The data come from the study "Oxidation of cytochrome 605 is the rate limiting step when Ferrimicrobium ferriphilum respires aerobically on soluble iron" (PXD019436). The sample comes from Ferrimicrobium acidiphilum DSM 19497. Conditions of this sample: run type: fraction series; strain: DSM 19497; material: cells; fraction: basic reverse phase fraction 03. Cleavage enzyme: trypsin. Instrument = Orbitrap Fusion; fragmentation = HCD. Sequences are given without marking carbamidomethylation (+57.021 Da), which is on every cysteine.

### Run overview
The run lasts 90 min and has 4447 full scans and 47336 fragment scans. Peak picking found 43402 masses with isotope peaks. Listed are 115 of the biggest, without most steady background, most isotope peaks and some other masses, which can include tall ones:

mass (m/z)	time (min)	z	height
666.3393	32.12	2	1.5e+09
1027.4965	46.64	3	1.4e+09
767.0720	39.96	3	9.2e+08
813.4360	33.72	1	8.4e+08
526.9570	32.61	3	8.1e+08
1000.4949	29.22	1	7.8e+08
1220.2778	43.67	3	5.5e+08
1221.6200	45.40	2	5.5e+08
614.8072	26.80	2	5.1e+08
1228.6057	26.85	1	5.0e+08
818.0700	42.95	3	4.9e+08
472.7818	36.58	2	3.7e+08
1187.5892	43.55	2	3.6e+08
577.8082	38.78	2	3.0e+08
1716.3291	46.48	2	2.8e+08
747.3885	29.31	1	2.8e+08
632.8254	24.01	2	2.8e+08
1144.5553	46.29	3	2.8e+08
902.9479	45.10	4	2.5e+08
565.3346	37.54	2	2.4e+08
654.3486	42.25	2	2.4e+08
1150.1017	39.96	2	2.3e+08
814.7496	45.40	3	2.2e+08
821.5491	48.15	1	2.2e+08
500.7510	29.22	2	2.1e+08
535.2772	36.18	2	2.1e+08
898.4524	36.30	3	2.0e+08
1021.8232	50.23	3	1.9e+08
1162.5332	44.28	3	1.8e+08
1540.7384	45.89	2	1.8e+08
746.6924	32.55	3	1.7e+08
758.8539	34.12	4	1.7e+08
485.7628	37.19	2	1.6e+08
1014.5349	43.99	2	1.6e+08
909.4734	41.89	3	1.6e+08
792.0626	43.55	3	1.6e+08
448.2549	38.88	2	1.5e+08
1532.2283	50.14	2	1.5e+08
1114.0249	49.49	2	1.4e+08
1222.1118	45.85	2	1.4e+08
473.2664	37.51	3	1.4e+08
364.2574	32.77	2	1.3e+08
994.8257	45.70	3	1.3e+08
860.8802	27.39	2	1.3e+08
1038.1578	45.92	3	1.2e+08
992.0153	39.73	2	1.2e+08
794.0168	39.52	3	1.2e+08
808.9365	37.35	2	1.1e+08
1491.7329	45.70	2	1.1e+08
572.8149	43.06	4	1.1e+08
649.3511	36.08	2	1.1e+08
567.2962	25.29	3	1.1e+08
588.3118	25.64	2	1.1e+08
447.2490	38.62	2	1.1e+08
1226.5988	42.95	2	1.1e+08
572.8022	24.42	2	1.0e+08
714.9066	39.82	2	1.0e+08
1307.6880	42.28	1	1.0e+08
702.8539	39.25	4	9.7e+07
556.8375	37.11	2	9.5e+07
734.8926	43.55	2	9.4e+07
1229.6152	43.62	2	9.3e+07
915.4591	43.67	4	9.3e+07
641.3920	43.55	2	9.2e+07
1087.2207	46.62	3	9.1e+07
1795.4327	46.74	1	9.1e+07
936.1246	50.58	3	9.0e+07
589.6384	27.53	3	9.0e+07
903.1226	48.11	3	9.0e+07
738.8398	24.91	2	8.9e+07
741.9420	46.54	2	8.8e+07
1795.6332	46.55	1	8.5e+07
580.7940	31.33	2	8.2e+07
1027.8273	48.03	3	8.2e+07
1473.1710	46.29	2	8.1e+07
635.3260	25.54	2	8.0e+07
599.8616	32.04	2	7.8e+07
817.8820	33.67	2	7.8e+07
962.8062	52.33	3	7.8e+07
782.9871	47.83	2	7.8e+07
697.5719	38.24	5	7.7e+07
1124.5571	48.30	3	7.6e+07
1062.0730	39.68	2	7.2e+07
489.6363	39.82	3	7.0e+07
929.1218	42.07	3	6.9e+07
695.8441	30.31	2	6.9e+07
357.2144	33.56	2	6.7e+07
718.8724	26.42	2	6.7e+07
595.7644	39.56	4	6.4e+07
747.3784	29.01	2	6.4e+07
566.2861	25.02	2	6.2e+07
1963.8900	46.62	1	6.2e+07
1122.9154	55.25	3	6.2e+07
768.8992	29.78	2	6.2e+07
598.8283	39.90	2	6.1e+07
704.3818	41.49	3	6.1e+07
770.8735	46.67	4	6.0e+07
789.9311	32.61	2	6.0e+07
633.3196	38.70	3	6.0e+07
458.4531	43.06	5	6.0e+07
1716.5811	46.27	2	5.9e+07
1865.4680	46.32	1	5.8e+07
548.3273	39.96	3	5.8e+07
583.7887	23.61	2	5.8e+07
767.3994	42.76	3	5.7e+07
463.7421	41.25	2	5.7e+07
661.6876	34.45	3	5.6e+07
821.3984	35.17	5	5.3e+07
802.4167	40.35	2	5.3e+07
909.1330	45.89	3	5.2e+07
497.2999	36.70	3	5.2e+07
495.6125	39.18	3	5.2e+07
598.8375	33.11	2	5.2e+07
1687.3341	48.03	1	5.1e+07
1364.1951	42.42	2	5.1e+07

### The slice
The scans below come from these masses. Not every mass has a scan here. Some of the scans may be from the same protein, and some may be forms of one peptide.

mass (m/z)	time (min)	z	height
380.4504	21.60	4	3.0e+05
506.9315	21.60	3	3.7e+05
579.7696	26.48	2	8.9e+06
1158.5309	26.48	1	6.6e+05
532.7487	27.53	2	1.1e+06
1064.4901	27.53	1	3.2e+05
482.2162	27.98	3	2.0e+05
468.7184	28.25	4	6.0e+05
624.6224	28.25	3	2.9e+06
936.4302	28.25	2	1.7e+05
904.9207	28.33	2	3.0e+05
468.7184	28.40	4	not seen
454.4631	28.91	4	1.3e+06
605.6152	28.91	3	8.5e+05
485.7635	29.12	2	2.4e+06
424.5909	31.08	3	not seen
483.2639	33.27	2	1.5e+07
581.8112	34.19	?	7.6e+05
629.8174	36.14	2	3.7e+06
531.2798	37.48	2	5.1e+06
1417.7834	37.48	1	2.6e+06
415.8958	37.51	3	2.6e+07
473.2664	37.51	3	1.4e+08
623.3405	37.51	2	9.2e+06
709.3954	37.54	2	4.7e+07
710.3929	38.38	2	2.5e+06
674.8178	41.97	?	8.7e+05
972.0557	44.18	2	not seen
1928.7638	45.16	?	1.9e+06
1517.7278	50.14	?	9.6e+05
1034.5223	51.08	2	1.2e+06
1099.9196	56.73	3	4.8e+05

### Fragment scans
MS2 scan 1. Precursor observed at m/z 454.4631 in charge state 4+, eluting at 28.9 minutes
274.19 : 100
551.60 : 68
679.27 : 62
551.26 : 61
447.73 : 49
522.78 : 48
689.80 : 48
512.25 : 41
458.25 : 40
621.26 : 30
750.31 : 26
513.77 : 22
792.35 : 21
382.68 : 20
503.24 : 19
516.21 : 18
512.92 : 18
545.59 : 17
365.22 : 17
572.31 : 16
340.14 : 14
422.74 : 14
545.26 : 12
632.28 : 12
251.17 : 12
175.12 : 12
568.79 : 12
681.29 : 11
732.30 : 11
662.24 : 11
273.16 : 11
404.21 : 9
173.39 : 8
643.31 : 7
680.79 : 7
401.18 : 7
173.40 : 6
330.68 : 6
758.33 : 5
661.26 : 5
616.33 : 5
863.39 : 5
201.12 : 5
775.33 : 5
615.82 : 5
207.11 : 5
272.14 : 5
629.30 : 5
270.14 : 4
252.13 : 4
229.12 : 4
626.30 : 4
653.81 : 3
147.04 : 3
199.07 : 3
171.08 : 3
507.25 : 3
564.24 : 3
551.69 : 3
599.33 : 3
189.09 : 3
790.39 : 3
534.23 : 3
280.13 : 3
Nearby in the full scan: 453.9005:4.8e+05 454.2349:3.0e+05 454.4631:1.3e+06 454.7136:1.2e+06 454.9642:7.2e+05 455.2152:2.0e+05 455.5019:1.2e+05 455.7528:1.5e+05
Putative peptide: YDREDLESFDRN(deam)VR (99%)
Protein: Ribonuclease G (rng, A0A0D8FY37)
Identified fragments: 175.12 is y1, 201.12 is internal-DL-CO, 229.12 is internal-DL, 272.14 is internal-DR, 273.16 is y4^2, 274.19 is y2, 330.68 is y5^2, 340.14 is b5^2, 401.18 is internal-DRE, 404.21 is y6^2, 447.73 is y7^2, 503.24 is y8-H2O^2, 512.25 is y8^2, 512.92 is y12^3, 516.21 is internal-DRED, 534.23 is internal-FDRN(deam), 551.26 is y13^3, 551.60 is y13^3 isotope, 564.24 is b4, 568.79 is y9^2, 626.30 is y10^2, 643.31 is y5-NH3, 661.26 is b5-H2O, 662.24 is b5-NH3, 679.27 is b5, 775.33 is b6-NH3, 790.39 is y6-NH3, 792.35 is b6

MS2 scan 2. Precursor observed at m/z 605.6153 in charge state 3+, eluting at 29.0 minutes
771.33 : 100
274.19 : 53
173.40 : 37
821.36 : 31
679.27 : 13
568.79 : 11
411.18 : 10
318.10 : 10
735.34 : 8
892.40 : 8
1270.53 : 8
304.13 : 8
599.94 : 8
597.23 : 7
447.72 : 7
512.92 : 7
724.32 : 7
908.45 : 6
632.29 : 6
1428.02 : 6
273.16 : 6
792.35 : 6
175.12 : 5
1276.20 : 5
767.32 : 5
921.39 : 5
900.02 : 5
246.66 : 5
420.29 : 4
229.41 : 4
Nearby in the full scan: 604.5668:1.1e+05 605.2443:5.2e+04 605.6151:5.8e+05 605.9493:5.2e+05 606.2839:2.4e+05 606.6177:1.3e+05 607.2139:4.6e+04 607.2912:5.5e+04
Same neutral mass as scan 1, at another charge and at about the same time. Shared peaks include scan 1's b5, b6, y1, y2, y4^2, y7^2 and y9^2.
Putative peptide: YDREDLESFDRN(deam)VR (90%)
Protein: Ribonuclease G (rng, A0A0D8FY37)
Identified fragments: 175.12 is y1, 273.16 is y4^2, 274.19 is y2, 447.72 is y7^2, 568.79 is y9^2, 599.94 is precursor-NH3^3, 679.27 is b5, 771.33 is b12^2, 792.35 is b6, 921.39 is b7, 1270.53 is b10

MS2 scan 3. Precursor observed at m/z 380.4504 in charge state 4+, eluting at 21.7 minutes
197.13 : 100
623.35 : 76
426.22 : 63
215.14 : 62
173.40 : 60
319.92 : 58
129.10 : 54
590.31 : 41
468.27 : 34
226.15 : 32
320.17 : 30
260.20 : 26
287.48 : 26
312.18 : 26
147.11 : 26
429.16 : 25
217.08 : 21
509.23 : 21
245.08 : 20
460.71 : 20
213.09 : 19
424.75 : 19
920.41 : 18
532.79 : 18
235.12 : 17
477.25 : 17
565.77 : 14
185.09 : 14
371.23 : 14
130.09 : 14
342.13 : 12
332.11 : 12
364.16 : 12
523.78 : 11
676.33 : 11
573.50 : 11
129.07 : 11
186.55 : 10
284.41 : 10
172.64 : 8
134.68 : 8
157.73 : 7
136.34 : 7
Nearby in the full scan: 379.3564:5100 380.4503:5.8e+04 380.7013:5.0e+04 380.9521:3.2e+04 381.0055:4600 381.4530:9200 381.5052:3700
Putative peptide: ELPDQ(deam)SPKPHEIK (98%)
Protein: Quinone oxidoreductase 1 (qorA, A0A0D8FQQ3)
Identified fragments: 129.10 is y1-H2O, 130.09 is y1-NH3, 147.11 is y1, 215.14 is a2, 260.20 is y2, 312.18 is y5^2, 319.92 is y11^4, 320.17 is y11^4 isotope, 332.11 is internal-DQ(deam)S, 342.13 is internal-PDQ(deam), 364.16 is internal-PHE, 371.23 is y3-H2O, 424.75 is y7^2, 426.22 is y11^3, 429.16 is internal-PDQ(deam)S, 468.27 is y8^2, 477.25 is internal-PHEI, 523.78 is y9-H2O^2, 532.79 is y9^2, 565.77 is b10^2, 590.31 is y10^2, 623.35 is y5

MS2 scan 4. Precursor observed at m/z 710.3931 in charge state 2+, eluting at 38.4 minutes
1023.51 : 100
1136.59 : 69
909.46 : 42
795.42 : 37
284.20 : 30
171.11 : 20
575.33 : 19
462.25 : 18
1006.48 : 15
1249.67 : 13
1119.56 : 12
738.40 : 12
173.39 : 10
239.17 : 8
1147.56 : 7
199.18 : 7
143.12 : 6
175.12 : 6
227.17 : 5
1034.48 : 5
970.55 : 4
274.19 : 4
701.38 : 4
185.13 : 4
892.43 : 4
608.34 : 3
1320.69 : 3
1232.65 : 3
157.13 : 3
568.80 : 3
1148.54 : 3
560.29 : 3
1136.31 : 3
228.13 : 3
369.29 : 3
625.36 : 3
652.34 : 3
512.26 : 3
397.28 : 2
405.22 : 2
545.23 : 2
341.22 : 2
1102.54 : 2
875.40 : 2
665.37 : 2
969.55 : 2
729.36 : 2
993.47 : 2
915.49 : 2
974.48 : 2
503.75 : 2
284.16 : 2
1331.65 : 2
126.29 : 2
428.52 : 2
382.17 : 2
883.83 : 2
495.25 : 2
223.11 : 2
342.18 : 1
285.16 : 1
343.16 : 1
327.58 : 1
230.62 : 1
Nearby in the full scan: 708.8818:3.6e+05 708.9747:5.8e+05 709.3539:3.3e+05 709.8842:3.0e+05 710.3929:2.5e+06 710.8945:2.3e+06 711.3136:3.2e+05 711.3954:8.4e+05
Putative peptide: VAILNNGYLGMVR (99%)
Protein: Acetolactate synthase (ilvB1, A0A0D8FW45)
Identified fragments: 143.12 is a2, 157.13 is internal-AI-CO, 171.11 is b2, 175.12 is y1, 185.13 is internal-AI, 199.18 is internal-IL-CO, 227.17 is internal-IL, 228.13 is internal-LN, 274.19 is y2, 284.20 is b3, 341.22 is internal-ILN, 342.18 is internal-LNN, 369.29 is a4, 397.28 is b4, 405.22 is y3, 462.25 is y4, 503.75 is y9-NH3^2, 512.26 is y9^2, 560.29 is y10-NH3^2, 568.80 is y10^2, 575.33 is y5, 608.34 is b6-NH3, 625.36 is b6, 652.34 is y12-NH3^2, 665.37 is b7-NH3, 701.38 is precursor-H2O^2, 738.40 is y6, 795.42 is y7, 892.43 is y8-NH3, 909.46 is y8, 1006.48 is y9-NH3, 1023.51 is y9, 1119.56 is y10-NH3, 1136.59 is y10, 1232.65 is y11-NH3, 1249.67 is y11, 1320.69 is y12

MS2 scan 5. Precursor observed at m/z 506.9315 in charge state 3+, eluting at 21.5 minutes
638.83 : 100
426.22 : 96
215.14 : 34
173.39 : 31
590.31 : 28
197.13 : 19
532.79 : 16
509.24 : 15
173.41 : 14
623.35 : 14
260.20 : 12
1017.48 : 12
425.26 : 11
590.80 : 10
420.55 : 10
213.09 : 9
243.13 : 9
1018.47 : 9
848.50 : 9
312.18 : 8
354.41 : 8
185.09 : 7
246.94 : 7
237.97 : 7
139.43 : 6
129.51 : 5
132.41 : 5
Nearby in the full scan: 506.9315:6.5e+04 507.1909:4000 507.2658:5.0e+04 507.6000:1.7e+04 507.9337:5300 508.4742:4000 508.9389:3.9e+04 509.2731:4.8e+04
Same neutral mass as scan 3, at another charge and at about the same time. Recurring here: scan 3's y2, y5, y5^2, y9^2, y10^2 and y11^3.
Putative peptide: ELPDQ(deam)SPKPHEIK (95%)
Protein: Quinone oxidoreductase 1 (qorA, A0A0D8FQQ3)
Identified fragments: 213.09 is internal-PD, 215.14 is a2, 243.13 is b2, 260.20 is y2, 312.18 is y5^2, 426.22 is y11^3, 532.79 is y9^2, 590.31 is y10^2, 623.35 is y5, 638.83 is y11^2, 848.50 is y7

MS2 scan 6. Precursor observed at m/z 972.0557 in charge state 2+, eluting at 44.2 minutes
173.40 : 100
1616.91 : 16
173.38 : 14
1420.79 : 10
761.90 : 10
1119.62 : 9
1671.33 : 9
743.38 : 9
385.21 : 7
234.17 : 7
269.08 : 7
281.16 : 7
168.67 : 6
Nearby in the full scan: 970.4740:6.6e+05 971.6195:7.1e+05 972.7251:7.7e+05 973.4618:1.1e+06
Putative peptide: VGGLPVSTIVTLTAGESLTK (60%); else another sequence or form (40%)
Protein: Cna protein B-type domain protein (FEAC_27470, A0A0D8FTC9), if the peptide is right
Identified fragments: 1119.62 is y11, 1420.79 is y14, 1616.91 is y16

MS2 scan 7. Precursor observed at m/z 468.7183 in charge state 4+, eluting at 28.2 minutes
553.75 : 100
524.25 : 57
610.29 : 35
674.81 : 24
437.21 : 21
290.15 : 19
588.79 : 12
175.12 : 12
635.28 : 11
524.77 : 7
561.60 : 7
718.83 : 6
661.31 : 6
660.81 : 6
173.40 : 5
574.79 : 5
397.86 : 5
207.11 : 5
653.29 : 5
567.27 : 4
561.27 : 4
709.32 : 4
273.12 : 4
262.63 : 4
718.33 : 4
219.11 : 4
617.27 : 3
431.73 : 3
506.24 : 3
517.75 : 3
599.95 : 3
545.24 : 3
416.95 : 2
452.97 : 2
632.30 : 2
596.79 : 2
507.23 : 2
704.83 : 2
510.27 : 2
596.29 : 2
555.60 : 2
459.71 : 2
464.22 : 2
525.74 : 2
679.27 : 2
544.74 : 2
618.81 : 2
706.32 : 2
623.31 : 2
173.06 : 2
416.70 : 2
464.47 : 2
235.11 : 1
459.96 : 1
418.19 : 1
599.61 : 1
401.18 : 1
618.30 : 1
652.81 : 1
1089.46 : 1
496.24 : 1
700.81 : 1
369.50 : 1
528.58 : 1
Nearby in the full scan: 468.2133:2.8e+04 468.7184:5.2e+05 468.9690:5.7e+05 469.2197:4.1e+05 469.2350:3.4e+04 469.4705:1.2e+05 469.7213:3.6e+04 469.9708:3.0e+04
Putative peptide: GDVRYDREDLESFDR (99%)
Protein: Ribonuclease G (rng, A0A0D8FY37)
Identified fragments: 173.06 is b2, 175.12 is y1, 207.11 is internal-SF-CO, 219.11 is y3^2, 235.11 is internal-SF, 262.63 is y4^2, 273.12 is y2-NH3, 290.15 is y2, 369.50 is b9^3, 401.18 is internal-DRE, 437.21 is y3, 464.22 is precursor-H2O^4, 464.47 is precursor-NH3^4, 496.24 is b8^2, 506.24 is y4-H2O, 524.25 is y4, 544.74 is b9-H2O^2, 545.24 is b9-NH3^2, 553.75 is b9^2, 567.27 is y13^3, 610.29 is b10^2, 635.28 is y5-H2O, 653.29 is y5, 674.81 is b11^2, 706.32 is b6, 709.32 is b12-H2O^2, 718.33 is b12^2, 718.83 is b12^2 isotope, 1089.46 is b9-NH3

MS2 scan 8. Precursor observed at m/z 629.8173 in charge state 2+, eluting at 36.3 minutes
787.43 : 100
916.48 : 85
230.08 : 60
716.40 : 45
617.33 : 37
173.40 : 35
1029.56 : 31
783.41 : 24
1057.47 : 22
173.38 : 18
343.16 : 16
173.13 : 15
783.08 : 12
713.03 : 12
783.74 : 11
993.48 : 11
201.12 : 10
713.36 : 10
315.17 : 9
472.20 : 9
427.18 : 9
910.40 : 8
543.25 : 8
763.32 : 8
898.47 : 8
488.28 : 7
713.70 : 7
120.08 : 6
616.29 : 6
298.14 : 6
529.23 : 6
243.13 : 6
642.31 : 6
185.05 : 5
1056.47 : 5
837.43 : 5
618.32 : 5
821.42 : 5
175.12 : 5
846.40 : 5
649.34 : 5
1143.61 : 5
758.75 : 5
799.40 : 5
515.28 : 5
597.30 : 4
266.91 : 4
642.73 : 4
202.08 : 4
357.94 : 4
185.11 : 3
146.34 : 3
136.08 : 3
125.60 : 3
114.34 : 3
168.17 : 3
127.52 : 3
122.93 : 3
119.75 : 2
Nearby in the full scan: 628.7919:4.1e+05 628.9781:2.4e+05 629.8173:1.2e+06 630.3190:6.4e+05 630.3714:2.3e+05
Putative peptide: N(deam)NLEAVEEIAR (80%); else NN(deam)LEAVEEIAR (20%)
Protein: Ribonuclease G (rng, A0A0D8FY37)
Identified fragments (top candidate): 175.12 is y1, 202.08 is a2, 230.08 is b2, 243.13 is internal-LE, 315.17 is a3, 343.16 is b3, 472.20 is b4, 488.28 is y4, 515.28 is y9^2, 543.25 is b5, 617.33 is y5, 642.31 is b6, 716.40 is y6, 787.43 is y7, 898.47 is y8-H2O, 916.48 is y8, 1029.56 is y9, 1143.61 is y10

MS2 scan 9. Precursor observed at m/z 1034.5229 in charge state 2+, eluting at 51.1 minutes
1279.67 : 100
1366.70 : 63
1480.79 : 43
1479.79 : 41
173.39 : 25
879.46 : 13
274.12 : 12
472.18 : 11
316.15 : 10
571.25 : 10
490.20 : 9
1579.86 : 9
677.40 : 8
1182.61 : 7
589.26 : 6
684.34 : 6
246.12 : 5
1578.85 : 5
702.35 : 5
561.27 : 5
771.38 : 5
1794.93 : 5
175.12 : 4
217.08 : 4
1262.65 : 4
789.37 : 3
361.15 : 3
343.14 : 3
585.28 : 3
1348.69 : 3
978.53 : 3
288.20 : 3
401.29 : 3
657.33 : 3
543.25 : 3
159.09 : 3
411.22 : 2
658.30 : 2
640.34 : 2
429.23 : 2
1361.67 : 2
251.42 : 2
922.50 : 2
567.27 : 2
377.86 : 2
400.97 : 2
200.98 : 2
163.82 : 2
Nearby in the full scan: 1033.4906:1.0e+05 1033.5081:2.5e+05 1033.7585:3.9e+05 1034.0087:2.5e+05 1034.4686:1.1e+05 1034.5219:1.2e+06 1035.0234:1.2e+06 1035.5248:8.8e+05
Putative peptide: SWSEVLSPFGVSDFELIR (99%)
Protein: Helicase IV (helD, A0A0D8FYP0)
Identified fragments: 159.09 is imm. W, 175.12 is y1, 217.08 is internal-SE, 246.12 is a2, 274.12 is b2, 288.20 is y2, 316.15 is internal-SEV, 343.14 is b3-H2O, 361.15 is b3, 401.29 is y3, 429.23 is internal-SEVL, 472.18 is b4-H2O, 490.20 is b4, 561.27 is a5, 571.25 is b5-H2O, 589.26 is b5, 640.34 is y11^2, 677.40 is y5, 684.34 is b6-H2O, 702.35 is b6, 879.46 is y7, 978.53 is y8, 1182.61 is y10, 1262.65 is y11-NH3, 1279.67 is y11, 1348.69 is y12-H2O, 1366.70 is y12, 1479.79 is y13, 1480.79 is y13 isotope, 1578.85 is y14, 1579.86 is y14 isotope, 1794.93 is y16

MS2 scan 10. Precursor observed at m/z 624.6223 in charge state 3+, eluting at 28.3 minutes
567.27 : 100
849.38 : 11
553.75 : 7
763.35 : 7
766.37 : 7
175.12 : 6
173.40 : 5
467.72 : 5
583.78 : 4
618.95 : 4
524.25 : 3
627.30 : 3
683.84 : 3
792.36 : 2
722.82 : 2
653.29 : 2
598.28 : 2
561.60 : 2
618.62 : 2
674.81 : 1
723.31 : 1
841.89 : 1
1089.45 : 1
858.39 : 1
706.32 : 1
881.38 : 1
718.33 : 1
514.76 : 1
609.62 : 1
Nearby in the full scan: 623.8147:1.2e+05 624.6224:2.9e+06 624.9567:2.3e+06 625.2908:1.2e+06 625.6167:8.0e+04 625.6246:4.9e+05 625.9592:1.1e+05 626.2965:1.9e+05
Same neutral mass as scan 7, at another charge and at about the same time. Shared peaks include scan 7's b6, b9^2, b11^2, b12^2, y1, y4, y5 and y13^3.
Putative peptide: GDVRYDREDLESFDR (99%)
Protein: Ribonuclease G (rng, A0A0D8FY37)
Identified fragments: 175.12 is y1, 524.25 is y4, 553.75 is b9^2, 567.27 is y13^3, 583.78 is y9^2, 618.62 is precursor-H2O^3, 618.95 is precursor-NH3^3, 653.29 is y5, 674.81 is b11^2, 706.32 is b6, 718.33 is b12^2, 722.82 is y11^2, 766.37 is y6, 792.36 is y12-NH3^2, 841.89 is y13-NH3^2, 849.38 is b14^2, 1089.45 is b9-NH3

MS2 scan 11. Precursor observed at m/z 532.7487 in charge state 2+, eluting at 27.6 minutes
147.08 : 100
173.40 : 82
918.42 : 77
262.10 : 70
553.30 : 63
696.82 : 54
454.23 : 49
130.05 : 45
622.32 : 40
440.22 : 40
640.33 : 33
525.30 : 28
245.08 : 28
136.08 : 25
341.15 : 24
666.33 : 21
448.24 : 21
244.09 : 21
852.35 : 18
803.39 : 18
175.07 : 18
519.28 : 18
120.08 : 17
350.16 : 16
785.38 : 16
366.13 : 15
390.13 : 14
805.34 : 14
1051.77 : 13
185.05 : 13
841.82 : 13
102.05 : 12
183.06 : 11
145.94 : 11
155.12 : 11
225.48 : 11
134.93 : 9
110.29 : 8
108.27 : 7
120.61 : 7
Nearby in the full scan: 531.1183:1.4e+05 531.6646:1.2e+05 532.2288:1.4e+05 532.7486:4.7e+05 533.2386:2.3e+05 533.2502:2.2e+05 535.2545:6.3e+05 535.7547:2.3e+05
Putative peptide: LPNEVSYDQ (98%)
Protein: Quinone oxidoreductase 1 (qorA, A0A0D8FQQ3)
Identified fragments: 102.05 is imm. E, 130.05 is y1-NH3, 136.08 is imm. Y, 147.08 is y1, 244.09 is y2-H2O, 245.08 is y2-NH3, 262.10 is y2, 341.15 is internal-PNE, 440.22 is internal-PNEV, 454.23 is b4, 525.30 is a5, 553.30 is b5, 622.32 is b6-H2O, 640.33 is b6, 785.38 is b7-H2O, 918.42 is b8

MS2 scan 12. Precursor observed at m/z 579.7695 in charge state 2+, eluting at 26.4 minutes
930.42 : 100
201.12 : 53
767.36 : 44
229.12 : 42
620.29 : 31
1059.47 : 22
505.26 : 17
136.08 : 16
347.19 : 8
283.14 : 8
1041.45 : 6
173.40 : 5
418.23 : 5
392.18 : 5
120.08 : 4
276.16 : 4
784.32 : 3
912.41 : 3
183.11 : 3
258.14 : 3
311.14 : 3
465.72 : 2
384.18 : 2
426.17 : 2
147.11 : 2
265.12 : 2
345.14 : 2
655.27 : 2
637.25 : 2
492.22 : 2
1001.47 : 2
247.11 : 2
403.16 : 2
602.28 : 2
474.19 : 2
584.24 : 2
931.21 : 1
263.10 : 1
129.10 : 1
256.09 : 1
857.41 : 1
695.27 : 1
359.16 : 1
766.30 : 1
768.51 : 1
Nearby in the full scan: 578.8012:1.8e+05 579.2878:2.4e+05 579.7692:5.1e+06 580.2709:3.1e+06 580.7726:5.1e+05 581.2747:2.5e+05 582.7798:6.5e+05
Putative peptide: VEYFDSAAEK (99%)
Protein: Ribonuclease G (rng, A0A0D8FY37)
Identified fragments: 120.08 is imm. F, 129.10 is y1-H2O, 136.08 is imm. Y, 147.11 is y1, 201.12 is a2, 229.12 is b2, 258.14 is y2-H2O, 263.10 is internal-FD, 276.16 is y2, 283.14 is internal-YF-CO, 311.14 is internal-YF, 345.14 is internal-DSAA, 347.19 is y3, 359.16 is internal-SAAE, 384.18 is y7^2, 392.18 is b3, 418.23 is y4, 426.17 is internal-YFD, 465.72 is y8^2, 505.26 is y5, 602.28 is y6-H2O, 620.29 is y6, 767.36 is y7, 912.41 is y8-H2O, 930.42 is y8, 1041.45 is y9-H2O, 1059.47 is y9

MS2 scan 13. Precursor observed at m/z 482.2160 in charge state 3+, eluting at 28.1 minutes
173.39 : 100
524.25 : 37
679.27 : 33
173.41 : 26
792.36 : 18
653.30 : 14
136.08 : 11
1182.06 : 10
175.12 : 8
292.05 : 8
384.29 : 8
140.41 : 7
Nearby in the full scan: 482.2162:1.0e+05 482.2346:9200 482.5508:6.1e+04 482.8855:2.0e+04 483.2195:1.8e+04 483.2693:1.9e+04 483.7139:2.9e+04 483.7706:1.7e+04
Compared with scan 7, the neutral mass is about 427.22 Da lighter. Recurring here: scan 7's y1, y4 and y5.
Putative peptide: YDREDLESFDR (90%)
Protein: Ribonuclease G (rng, A0A0D8FY37)
Identified fragments: 136.08 is imm. Y, 175.12 is y1, 524.25 is y4, 653.30 is y5, 679.27 is b5, 792.36 is b6

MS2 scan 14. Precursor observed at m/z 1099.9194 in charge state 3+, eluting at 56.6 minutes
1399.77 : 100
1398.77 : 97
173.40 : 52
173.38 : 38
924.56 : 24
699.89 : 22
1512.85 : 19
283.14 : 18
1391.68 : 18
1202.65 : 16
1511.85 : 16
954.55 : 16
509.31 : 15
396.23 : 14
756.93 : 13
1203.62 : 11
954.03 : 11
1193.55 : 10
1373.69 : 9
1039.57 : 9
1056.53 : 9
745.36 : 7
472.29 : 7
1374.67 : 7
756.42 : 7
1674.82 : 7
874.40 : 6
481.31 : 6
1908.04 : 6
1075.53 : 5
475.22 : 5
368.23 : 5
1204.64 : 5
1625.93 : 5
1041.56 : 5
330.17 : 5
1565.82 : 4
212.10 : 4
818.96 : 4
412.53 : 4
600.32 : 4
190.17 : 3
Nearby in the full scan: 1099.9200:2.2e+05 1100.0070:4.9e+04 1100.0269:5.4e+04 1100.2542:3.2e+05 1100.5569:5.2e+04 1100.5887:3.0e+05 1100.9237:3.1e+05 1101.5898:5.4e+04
Putative peptide: SLEMQGVETVFGLPGGAILPVYDPLLESPIR (90%)
Protein: Acetolactate synthase (ilvB1, A0A0D8FW45)
Identified fragments: 212.10 is internal-PGG, 283.14 is internal-PGGA, 330.17 is b3, 368.23 is y3-NH3, 396.23 is internal-PGGAI, 472.29 is y4, 475.22 is internal-PVYD, 509.31 is internal-PGGAIL, 699.89 is y12^2, 745.36 is b7, 756.42 is y13^2, 874.40 is b8, 924.56 is y8, 954.03 is y18^2, 1039.57 is y9, 1202.65 is y10, 1373.69 is b13-H2O, 1374.67 is b13-NH3, 1391.68 is b13, 1398.77 is y12, 1399.77 is y12 isotope, 1511.85 is y13, 1512.85 is y13 isotope

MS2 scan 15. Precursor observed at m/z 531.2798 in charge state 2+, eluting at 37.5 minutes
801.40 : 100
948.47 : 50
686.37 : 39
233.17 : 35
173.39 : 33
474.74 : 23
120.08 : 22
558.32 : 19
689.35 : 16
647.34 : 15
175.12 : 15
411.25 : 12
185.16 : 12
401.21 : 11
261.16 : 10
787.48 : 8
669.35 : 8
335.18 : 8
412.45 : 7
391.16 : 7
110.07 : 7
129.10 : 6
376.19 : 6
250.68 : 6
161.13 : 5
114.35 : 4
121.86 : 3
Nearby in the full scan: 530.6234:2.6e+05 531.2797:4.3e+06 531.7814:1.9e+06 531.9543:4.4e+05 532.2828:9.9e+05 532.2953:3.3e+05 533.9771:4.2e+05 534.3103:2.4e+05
Putative peptide: IFDQFHVR (99%)
Protein: Ribonuclease G (rng, A0A0D8FY37)
Identified fragments: 110.07 is imm. H, 120.08 is imm. F, 175.12 is y1, 233.17 is a2, 261.16 is b2, 335.18 is y5-NH3^2, 376.19 is b3, 391.16 is internal-FDQ, 401.21 is y6^2, 411.25 is y3, 474.74 is y7^2, 558.32 is y4, 669.35 is y5-NH3, 686.37 is y5, 801.40 is y6, 948.47 is y7

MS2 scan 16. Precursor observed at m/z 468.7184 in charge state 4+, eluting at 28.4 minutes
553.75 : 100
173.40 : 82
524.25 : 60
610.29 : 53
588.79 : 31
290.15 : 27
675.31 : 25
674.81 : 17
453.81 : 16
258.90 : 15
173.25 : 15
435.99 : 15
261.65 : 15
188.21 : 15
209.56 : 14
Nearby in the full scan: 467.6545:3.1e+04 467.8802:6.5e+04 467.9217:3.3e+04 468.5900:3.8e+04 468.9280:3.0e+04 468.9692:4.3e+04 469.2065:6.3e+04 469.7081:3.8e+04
Same precursor as scan 7 and at about the same time. Recurring here: scan 7's b9^2, b10^2, b11^2, y2 and y4.
Putative peptide: GDVRYDREDLESFDR (90%)
Protein: Ribonuclease G (rng, A0A0D8FY37)
Identified fragments: 290.15 is y2, 524.25 is y4, 553.75 is b9^2, 610.29 is b10^2, 674.81 is b11^2, 675.31 is b11^2 isotope

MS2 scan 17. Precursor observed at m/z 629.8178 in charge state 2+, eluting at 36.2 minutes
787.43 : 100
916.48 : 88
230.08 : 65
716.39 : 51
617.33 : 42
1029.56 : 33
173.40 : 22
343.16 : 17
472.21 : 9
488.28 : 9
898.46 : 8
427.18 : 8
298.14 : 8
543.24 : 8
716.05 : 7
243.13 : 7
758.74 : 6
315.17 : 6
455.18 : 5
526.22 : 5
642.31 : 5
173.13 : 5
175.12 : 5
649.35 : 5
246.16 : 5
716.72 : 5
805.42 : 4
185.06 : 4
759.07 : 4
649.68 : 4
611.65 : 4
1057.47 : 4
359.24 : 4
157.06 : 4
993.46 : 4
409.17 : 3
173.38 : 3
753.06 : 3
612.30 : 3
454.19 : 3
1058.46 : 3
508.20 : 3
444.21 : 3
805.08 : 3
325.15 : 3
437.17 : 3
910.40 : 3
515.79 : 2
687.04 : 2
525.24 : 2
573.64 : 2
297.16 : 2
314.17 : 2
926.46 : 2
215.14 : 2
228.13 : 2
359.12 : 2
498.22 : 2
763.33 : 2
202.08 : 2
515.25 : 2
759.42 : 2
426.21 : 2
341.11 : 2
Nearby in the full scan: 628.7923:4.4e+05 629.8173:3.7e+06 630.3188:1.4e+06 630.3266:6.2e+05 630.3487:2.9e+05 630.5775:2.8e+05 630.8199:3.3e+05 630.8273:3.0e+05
Putative peptide: NN(deam)LEAVEEIAR (80%); else N(deam)NLEAVEEIAR (15%)
Protein: Ribonuclease G (rng, A0A0D8FY37)
Identified fragments (top candidate): 175.12 is y1, 202.08 is a2, 215.14 is internal-LE-CO, 230.08 is b2, 243.13 is internal-LE, 246.16 is y2, 314.17 is internal-LEA, 315.17 is a3, 325.15 is b3-H2O, 343.16 is b3, 359.24 is y3, 444.21 is a4, 454.19 is b4-H2O, 455.18 is b4-NH3, 472.21 is b4, 488.28 is y4, 526.22 is b5-NH3, 543.24 is b5, 617.33 is y5, 642.31 is b6, 716.39 is y6, 787.43 is y7, 898.46 is y8-H2O, 916.48 is y8, 1029.56 is y9

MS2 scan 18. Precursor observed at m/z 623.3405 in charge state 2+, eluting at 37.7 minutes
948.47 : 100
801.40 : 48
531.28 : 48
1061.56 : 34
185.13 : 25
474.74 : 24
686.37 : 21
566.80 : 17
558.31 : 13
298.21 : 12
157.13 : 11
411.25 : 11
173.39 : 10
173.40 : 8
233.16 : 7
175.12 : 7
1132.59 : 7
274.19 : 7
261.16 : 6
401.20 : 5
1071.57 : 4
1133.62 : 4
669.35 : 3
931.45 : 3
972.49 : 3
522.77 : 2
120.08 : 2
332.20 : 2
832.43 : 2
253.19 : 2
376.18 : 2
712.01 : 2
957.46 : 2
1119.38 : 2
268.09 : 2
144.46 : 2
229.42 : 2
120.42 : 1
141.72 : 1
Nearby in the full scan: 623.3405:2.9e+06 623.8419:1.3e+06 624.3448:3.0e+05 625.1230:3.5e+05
Against scan 15, this peptide measures about 184.12 Da heavier. The peaks in common include that scan's y1, y3, y4, y5, y6, y6^2, y7 and y7^2.
Putative peptide: LAIFDQFHVR (99%)
Protein: Ribonuclease G (rng, A0A0D8FY37)
Identified fragments: 120.08 is imm. F, 157.13 is a2, 175.12 is y1, 185.13 is b2, 233.16 is internal-IF-CO, 261.16 is internal-IF, 274.19 is y2, 298.21 is b3, 332.20 is internal-AIF, 376.18 is internal-IFD, 401.20 is y6^2, 411.25 is y3, 474.74 is y7^2, 522.77 is y8-NH3^2, 531.28 is y8^2, 558.31 is y4, 566.80 is y9^2, 669.35 is y5-NH3, 686.37 is y5, 801.40 is y6, 931.45 is y7-NH3, 948.47 is y7, 972.49 is b8, 1061.56 is y8, 1071.57 is b9, 1132.59 is y9

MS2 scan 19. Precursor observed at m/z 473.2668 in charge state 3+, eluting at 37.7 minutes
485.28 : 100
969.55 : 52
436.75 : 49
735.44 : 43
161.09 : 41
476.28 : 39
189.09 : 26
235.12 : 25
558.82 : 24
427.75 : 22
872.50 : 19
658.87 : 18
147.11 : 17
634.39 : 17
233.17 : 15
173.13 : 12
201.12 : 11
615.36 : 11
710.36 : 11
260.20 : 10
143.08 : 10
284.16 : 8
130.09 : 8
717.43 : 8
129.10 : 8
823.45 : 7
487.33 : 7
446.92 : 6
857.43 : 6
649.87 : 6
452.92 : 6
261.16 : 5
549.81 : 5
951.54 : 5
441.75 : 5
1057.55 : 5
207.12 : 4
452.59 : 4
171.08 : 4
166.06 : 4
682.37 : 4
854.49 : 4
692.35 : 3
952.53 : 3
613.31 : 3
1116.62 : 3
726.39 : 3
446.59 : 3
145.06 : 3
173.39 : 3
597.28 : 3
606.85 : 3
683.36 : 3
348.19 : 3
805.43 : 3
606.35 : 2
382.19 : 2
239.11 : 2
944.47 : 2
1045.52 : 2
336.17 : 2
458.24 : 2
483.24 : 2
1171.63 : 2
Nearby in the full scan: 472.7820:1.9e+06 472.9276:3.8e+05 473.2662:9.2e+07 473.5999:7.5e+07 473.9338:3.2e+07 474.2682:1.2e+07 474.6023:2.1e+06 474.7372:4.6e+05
Putative peptide: TSLFPHTFGGIIK (99%)
Protein: DUF1634 domain-containing protein (FEAC_19260, A0A0D8FT74)
Identified fragments: 129.10 is y1-H2O, 130.09 is y1-NH3, 147.11 is y1, 161.09 is a2, 171.08 is b2-H2O, 173.13 is internal-SL-CO, 189.09 is b2, 201.12 is internal-SL, 207.12 is internal-PH-CO, 233.17 is internal-LF-CO, 235.12 is internal-PH, 239.11 is internal-HT, 260.20 is y2, 261.16 is internal-LF, 284.16 is b3-H2O, 336.17 is internal-PHT, 348.19 is internal-SLF, 382.19 is internal-FPH, 427.75 is y8-H2O^2, 436.75 is y8^2, 476.28 is y9-H2O^2, 483.24 is internal-FPHT, 485.28 is y9^2, 487.33 is y5, 549.81 is y10-H2O^2, 558.82 is y10^2, 597.28 is internal-PHTFGG, 606.35 is y11-H2O^2, 606.85 is y11-H2O^2 isotope, 615.36 is y11^2, 634.39 is y6, 649.87 is y12-H2O^2, 658.87 is y12^2, 717.43 is y7-H2O, 735.44 is y7, 854.49 is y8-H2O, 872.50 is y8, 951.54 is y9-H2O, 952.53 is y9-NH3, 969.55 is y9, 1045.52 is b10, 1116.62 is y10

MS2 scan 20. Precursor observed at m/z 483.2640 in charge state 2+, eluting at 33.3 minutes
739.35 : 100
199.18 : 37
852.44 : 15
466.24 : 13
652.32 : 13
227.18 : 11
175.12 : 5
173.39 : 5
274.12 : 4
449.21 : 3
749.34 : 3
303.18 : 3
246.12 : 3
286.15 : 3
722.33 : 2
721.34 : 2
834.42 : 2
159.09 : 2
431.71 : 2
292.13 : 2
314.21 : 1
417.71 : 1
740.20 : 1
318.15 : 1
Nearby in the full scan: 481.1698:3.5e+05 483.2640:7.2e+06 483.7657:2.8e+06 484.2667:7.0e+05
Putative peptide: LLSWYQR (99%)
Protein: Putative alcohol dehydrogenase D (adhD, A0A0D8FUA1)
Identified fragments: 159.09 is imm. W, 175.12 is y1, 199.18 is a2, 227.18 is b2, 246.12 is internal-SW-CO, 274.12 is internal-SW, 286.15 is y2-NH3, 292.13 is internal-YQ, 303.18 is y2, 314.21 is b3, 318.15 is y4-NH3^2, 417.71 is y6-H2O^2, 449.21 is y3-NH3, 466.24 is y3, 652.32 is y4, 721.34 is y5-H2O, 722.33 is y5-NH3, 739.35 is y5, 834.42 is y6-H2O, 852.44 is y6

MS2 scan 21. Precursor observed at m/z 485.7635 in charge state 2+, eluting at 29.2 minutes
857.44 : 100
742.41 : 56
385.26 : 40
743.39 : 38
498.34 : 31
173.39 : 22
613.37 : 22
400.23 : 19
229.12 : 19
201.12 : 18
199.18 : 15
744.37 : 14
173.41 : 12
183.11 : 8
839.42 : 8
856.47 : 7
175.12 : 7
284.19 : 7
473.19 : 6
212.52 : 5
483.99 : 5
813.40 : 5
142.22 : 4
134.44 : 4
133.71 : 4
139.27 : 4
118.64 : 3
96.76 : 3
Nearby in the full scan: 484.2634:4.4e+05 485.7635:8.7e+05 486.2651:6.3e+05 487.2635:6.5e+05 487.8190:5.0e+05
Putative peptide: IN(deam)EDIPLR (99%)
Protein: Putative alcohol dehydrogenase D (adhD, A0A0D8FUA1)
Identified fragments: 175.12 is y1, 201.12 is a2, 229.12 is b2, 385.26 is y3, 473.19 is b4, 498.34 is y4, 613.37 is y5, 742.41 is y6, 857.44 is y7

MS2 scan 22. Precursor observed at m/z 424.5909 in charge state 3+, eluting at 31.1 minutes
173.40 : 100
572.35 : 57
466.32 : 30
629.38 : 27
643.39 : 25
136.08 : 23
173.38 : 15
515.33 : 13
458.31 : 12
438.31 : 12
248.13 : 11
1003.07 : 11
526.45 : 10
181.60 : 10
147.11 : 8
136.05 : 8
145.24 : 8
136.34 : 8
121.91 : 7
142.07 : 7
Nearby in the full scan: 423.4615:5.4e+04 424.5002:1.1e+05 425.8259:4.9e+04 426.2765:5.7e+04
Putative peptide: RPVIYAGGGLIR (90%)
Protein: Acetolactate synthase (ilvB1, A0A0D8FW45)
Identified fragments: 136.08 is imm. Y, 458.31 is y4, 466.32 is b4, 515.33 is y5, 572.35 is y6, 629.38 is b5, 643.39 is y7

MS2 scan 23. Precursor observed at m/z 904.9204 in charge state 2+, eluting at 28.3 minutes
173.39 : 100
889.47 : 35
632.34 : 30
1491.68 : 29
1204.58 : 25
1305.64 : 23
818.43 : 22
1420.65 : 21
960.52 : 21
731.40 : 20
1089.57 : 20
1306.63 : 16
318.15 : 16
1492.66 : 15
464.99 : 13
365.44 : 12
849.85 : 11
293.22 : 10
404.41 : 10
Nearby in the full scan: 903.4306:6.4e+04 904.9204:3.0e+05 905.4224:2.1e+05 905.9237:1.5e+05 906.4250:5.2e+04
Putative peptide: AVM(ox)ADTDEAASVGIDATR (99%)
Protein: High-affinity branched-chain amino acid transport system permease protein LivH (livH5, A0A0D8FQ05)
Identified fragments: 318.15 is b3, 632.34 is y6, 731.40 is y7, 818.43 is y8, 889.47 is y9, 960.52 is y10, 1089.57 is y11, 1204.58 is y12, 1305.64 is y13, 1420.65 is y14, 1491.68 is y15

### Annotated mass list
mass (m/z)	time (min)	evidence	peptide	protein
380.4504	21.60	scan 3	ELPDQ(deam)SPKPHEIK	qorA
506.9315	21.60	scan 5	ELPDQ(deam)SPKPHEIK	qorA
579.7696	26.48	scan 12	VEYFDSAAEK	rng
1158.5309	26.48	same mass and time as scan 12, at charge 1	VEYFDSAAEK	rng
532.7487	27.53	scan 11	LPNEVSYDQ	qorA
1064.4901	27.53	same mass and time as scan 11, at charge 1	LPNEVSYDQ	qorA
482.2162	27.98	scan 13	YDREDLESFDR	rng
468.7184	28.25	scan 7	GDVRYDREDLESFDR	rng
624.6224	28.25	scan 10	GDVRYDREDLESFDR	rng
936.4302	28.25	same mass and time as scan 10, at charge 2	GDVRYDREDLESFDR	rng
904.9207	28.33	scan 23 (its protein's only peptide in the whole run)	AVM(ox)ADTDEAASVGIDATR	livH5 (rests on one peptide)
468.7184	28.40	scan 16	GDVRYDREDLESFDR	rng
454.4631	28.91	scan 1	YDREDLESFDRN(deam)VR	rng
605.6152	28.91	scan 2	YDREDLESFDRN(deam)VR	rng
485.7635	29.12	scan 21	IN(deam)EDIPLR	adhD
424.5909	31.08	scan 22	RPVIYAGGGLIR	ilvB1
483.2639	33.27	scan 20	LLSWYQR	adhD
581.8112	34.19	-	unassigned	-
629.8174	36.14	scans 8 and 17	NN(deam)LEAVEEIAR (site uncertain)	rng
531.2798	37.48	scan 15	IFDQFHVR	rng
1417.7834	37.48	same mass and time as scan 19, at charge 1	TSLFPHTFGGIIK	DUF1634 domain-containing protein (A0A0D8FT74)
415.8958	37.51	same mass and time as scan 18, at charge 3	LAIFDQFHVR	rng
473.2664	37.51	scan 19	TSLFPHTFGGIIK	DUF1634 domain-containing protein (A0A0D8FT74)
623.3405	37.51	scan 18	LAIFDQFHVR	rng
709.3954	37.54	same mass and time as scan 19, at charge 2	TSLFPHTFGGIIK	DUF1634 domain-containing protein (A0A0D8FT74)
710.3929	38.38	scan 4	VAILNNGYLGMVR	ilvB1
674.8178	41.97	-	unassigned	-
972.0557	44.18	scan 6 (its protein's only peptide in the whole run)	VGGLPVSTIVTLTAGESLTK (uncertain)	Cna protein B-type domain protein (A0A0D8FTC9), if the peptide is right (rests on one peptide)
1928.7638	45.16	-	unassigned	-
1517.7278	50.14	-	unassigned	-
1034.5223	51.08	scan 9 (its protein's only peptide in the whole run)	SWSEVLSPFGVSDFELIR	helD (rests on one peptide)
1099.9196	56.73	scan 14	SLEMQGVETVFGLPGGAILPVYDPLLESPIR	ilvB1

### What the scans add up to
- Scans 1, 2, 7, 8, 10, 12, 13, 15, 16, 17 and 18: 7 peptides of Ribonuclease G (rng, A0A0D8FY37). These scans cover residues 173-190, 354-373 and 423-433 of its 521 residues.
- Scans 3, 5 and 11: 2 peptides of Quinone oxidoreductase 1 (qorA, A0A0D8FQQ3). These scans cover residues 19-31 and 106-114 of its 318 residues.
- Scans 4, 14 and 22: 3 peptides of Acetolactate synthase (ilvB1, A0A0D8FW45). These scans cover residues 12-42, 204-215 and 463-475 of its 568 residues.
- Scans 20 and 21: 2 peptides of Putative alcohol dehydrogenase D (adhD, A0A0D8FUA1). These scans cover residues 153-160 and 325-331 of its 370 residues.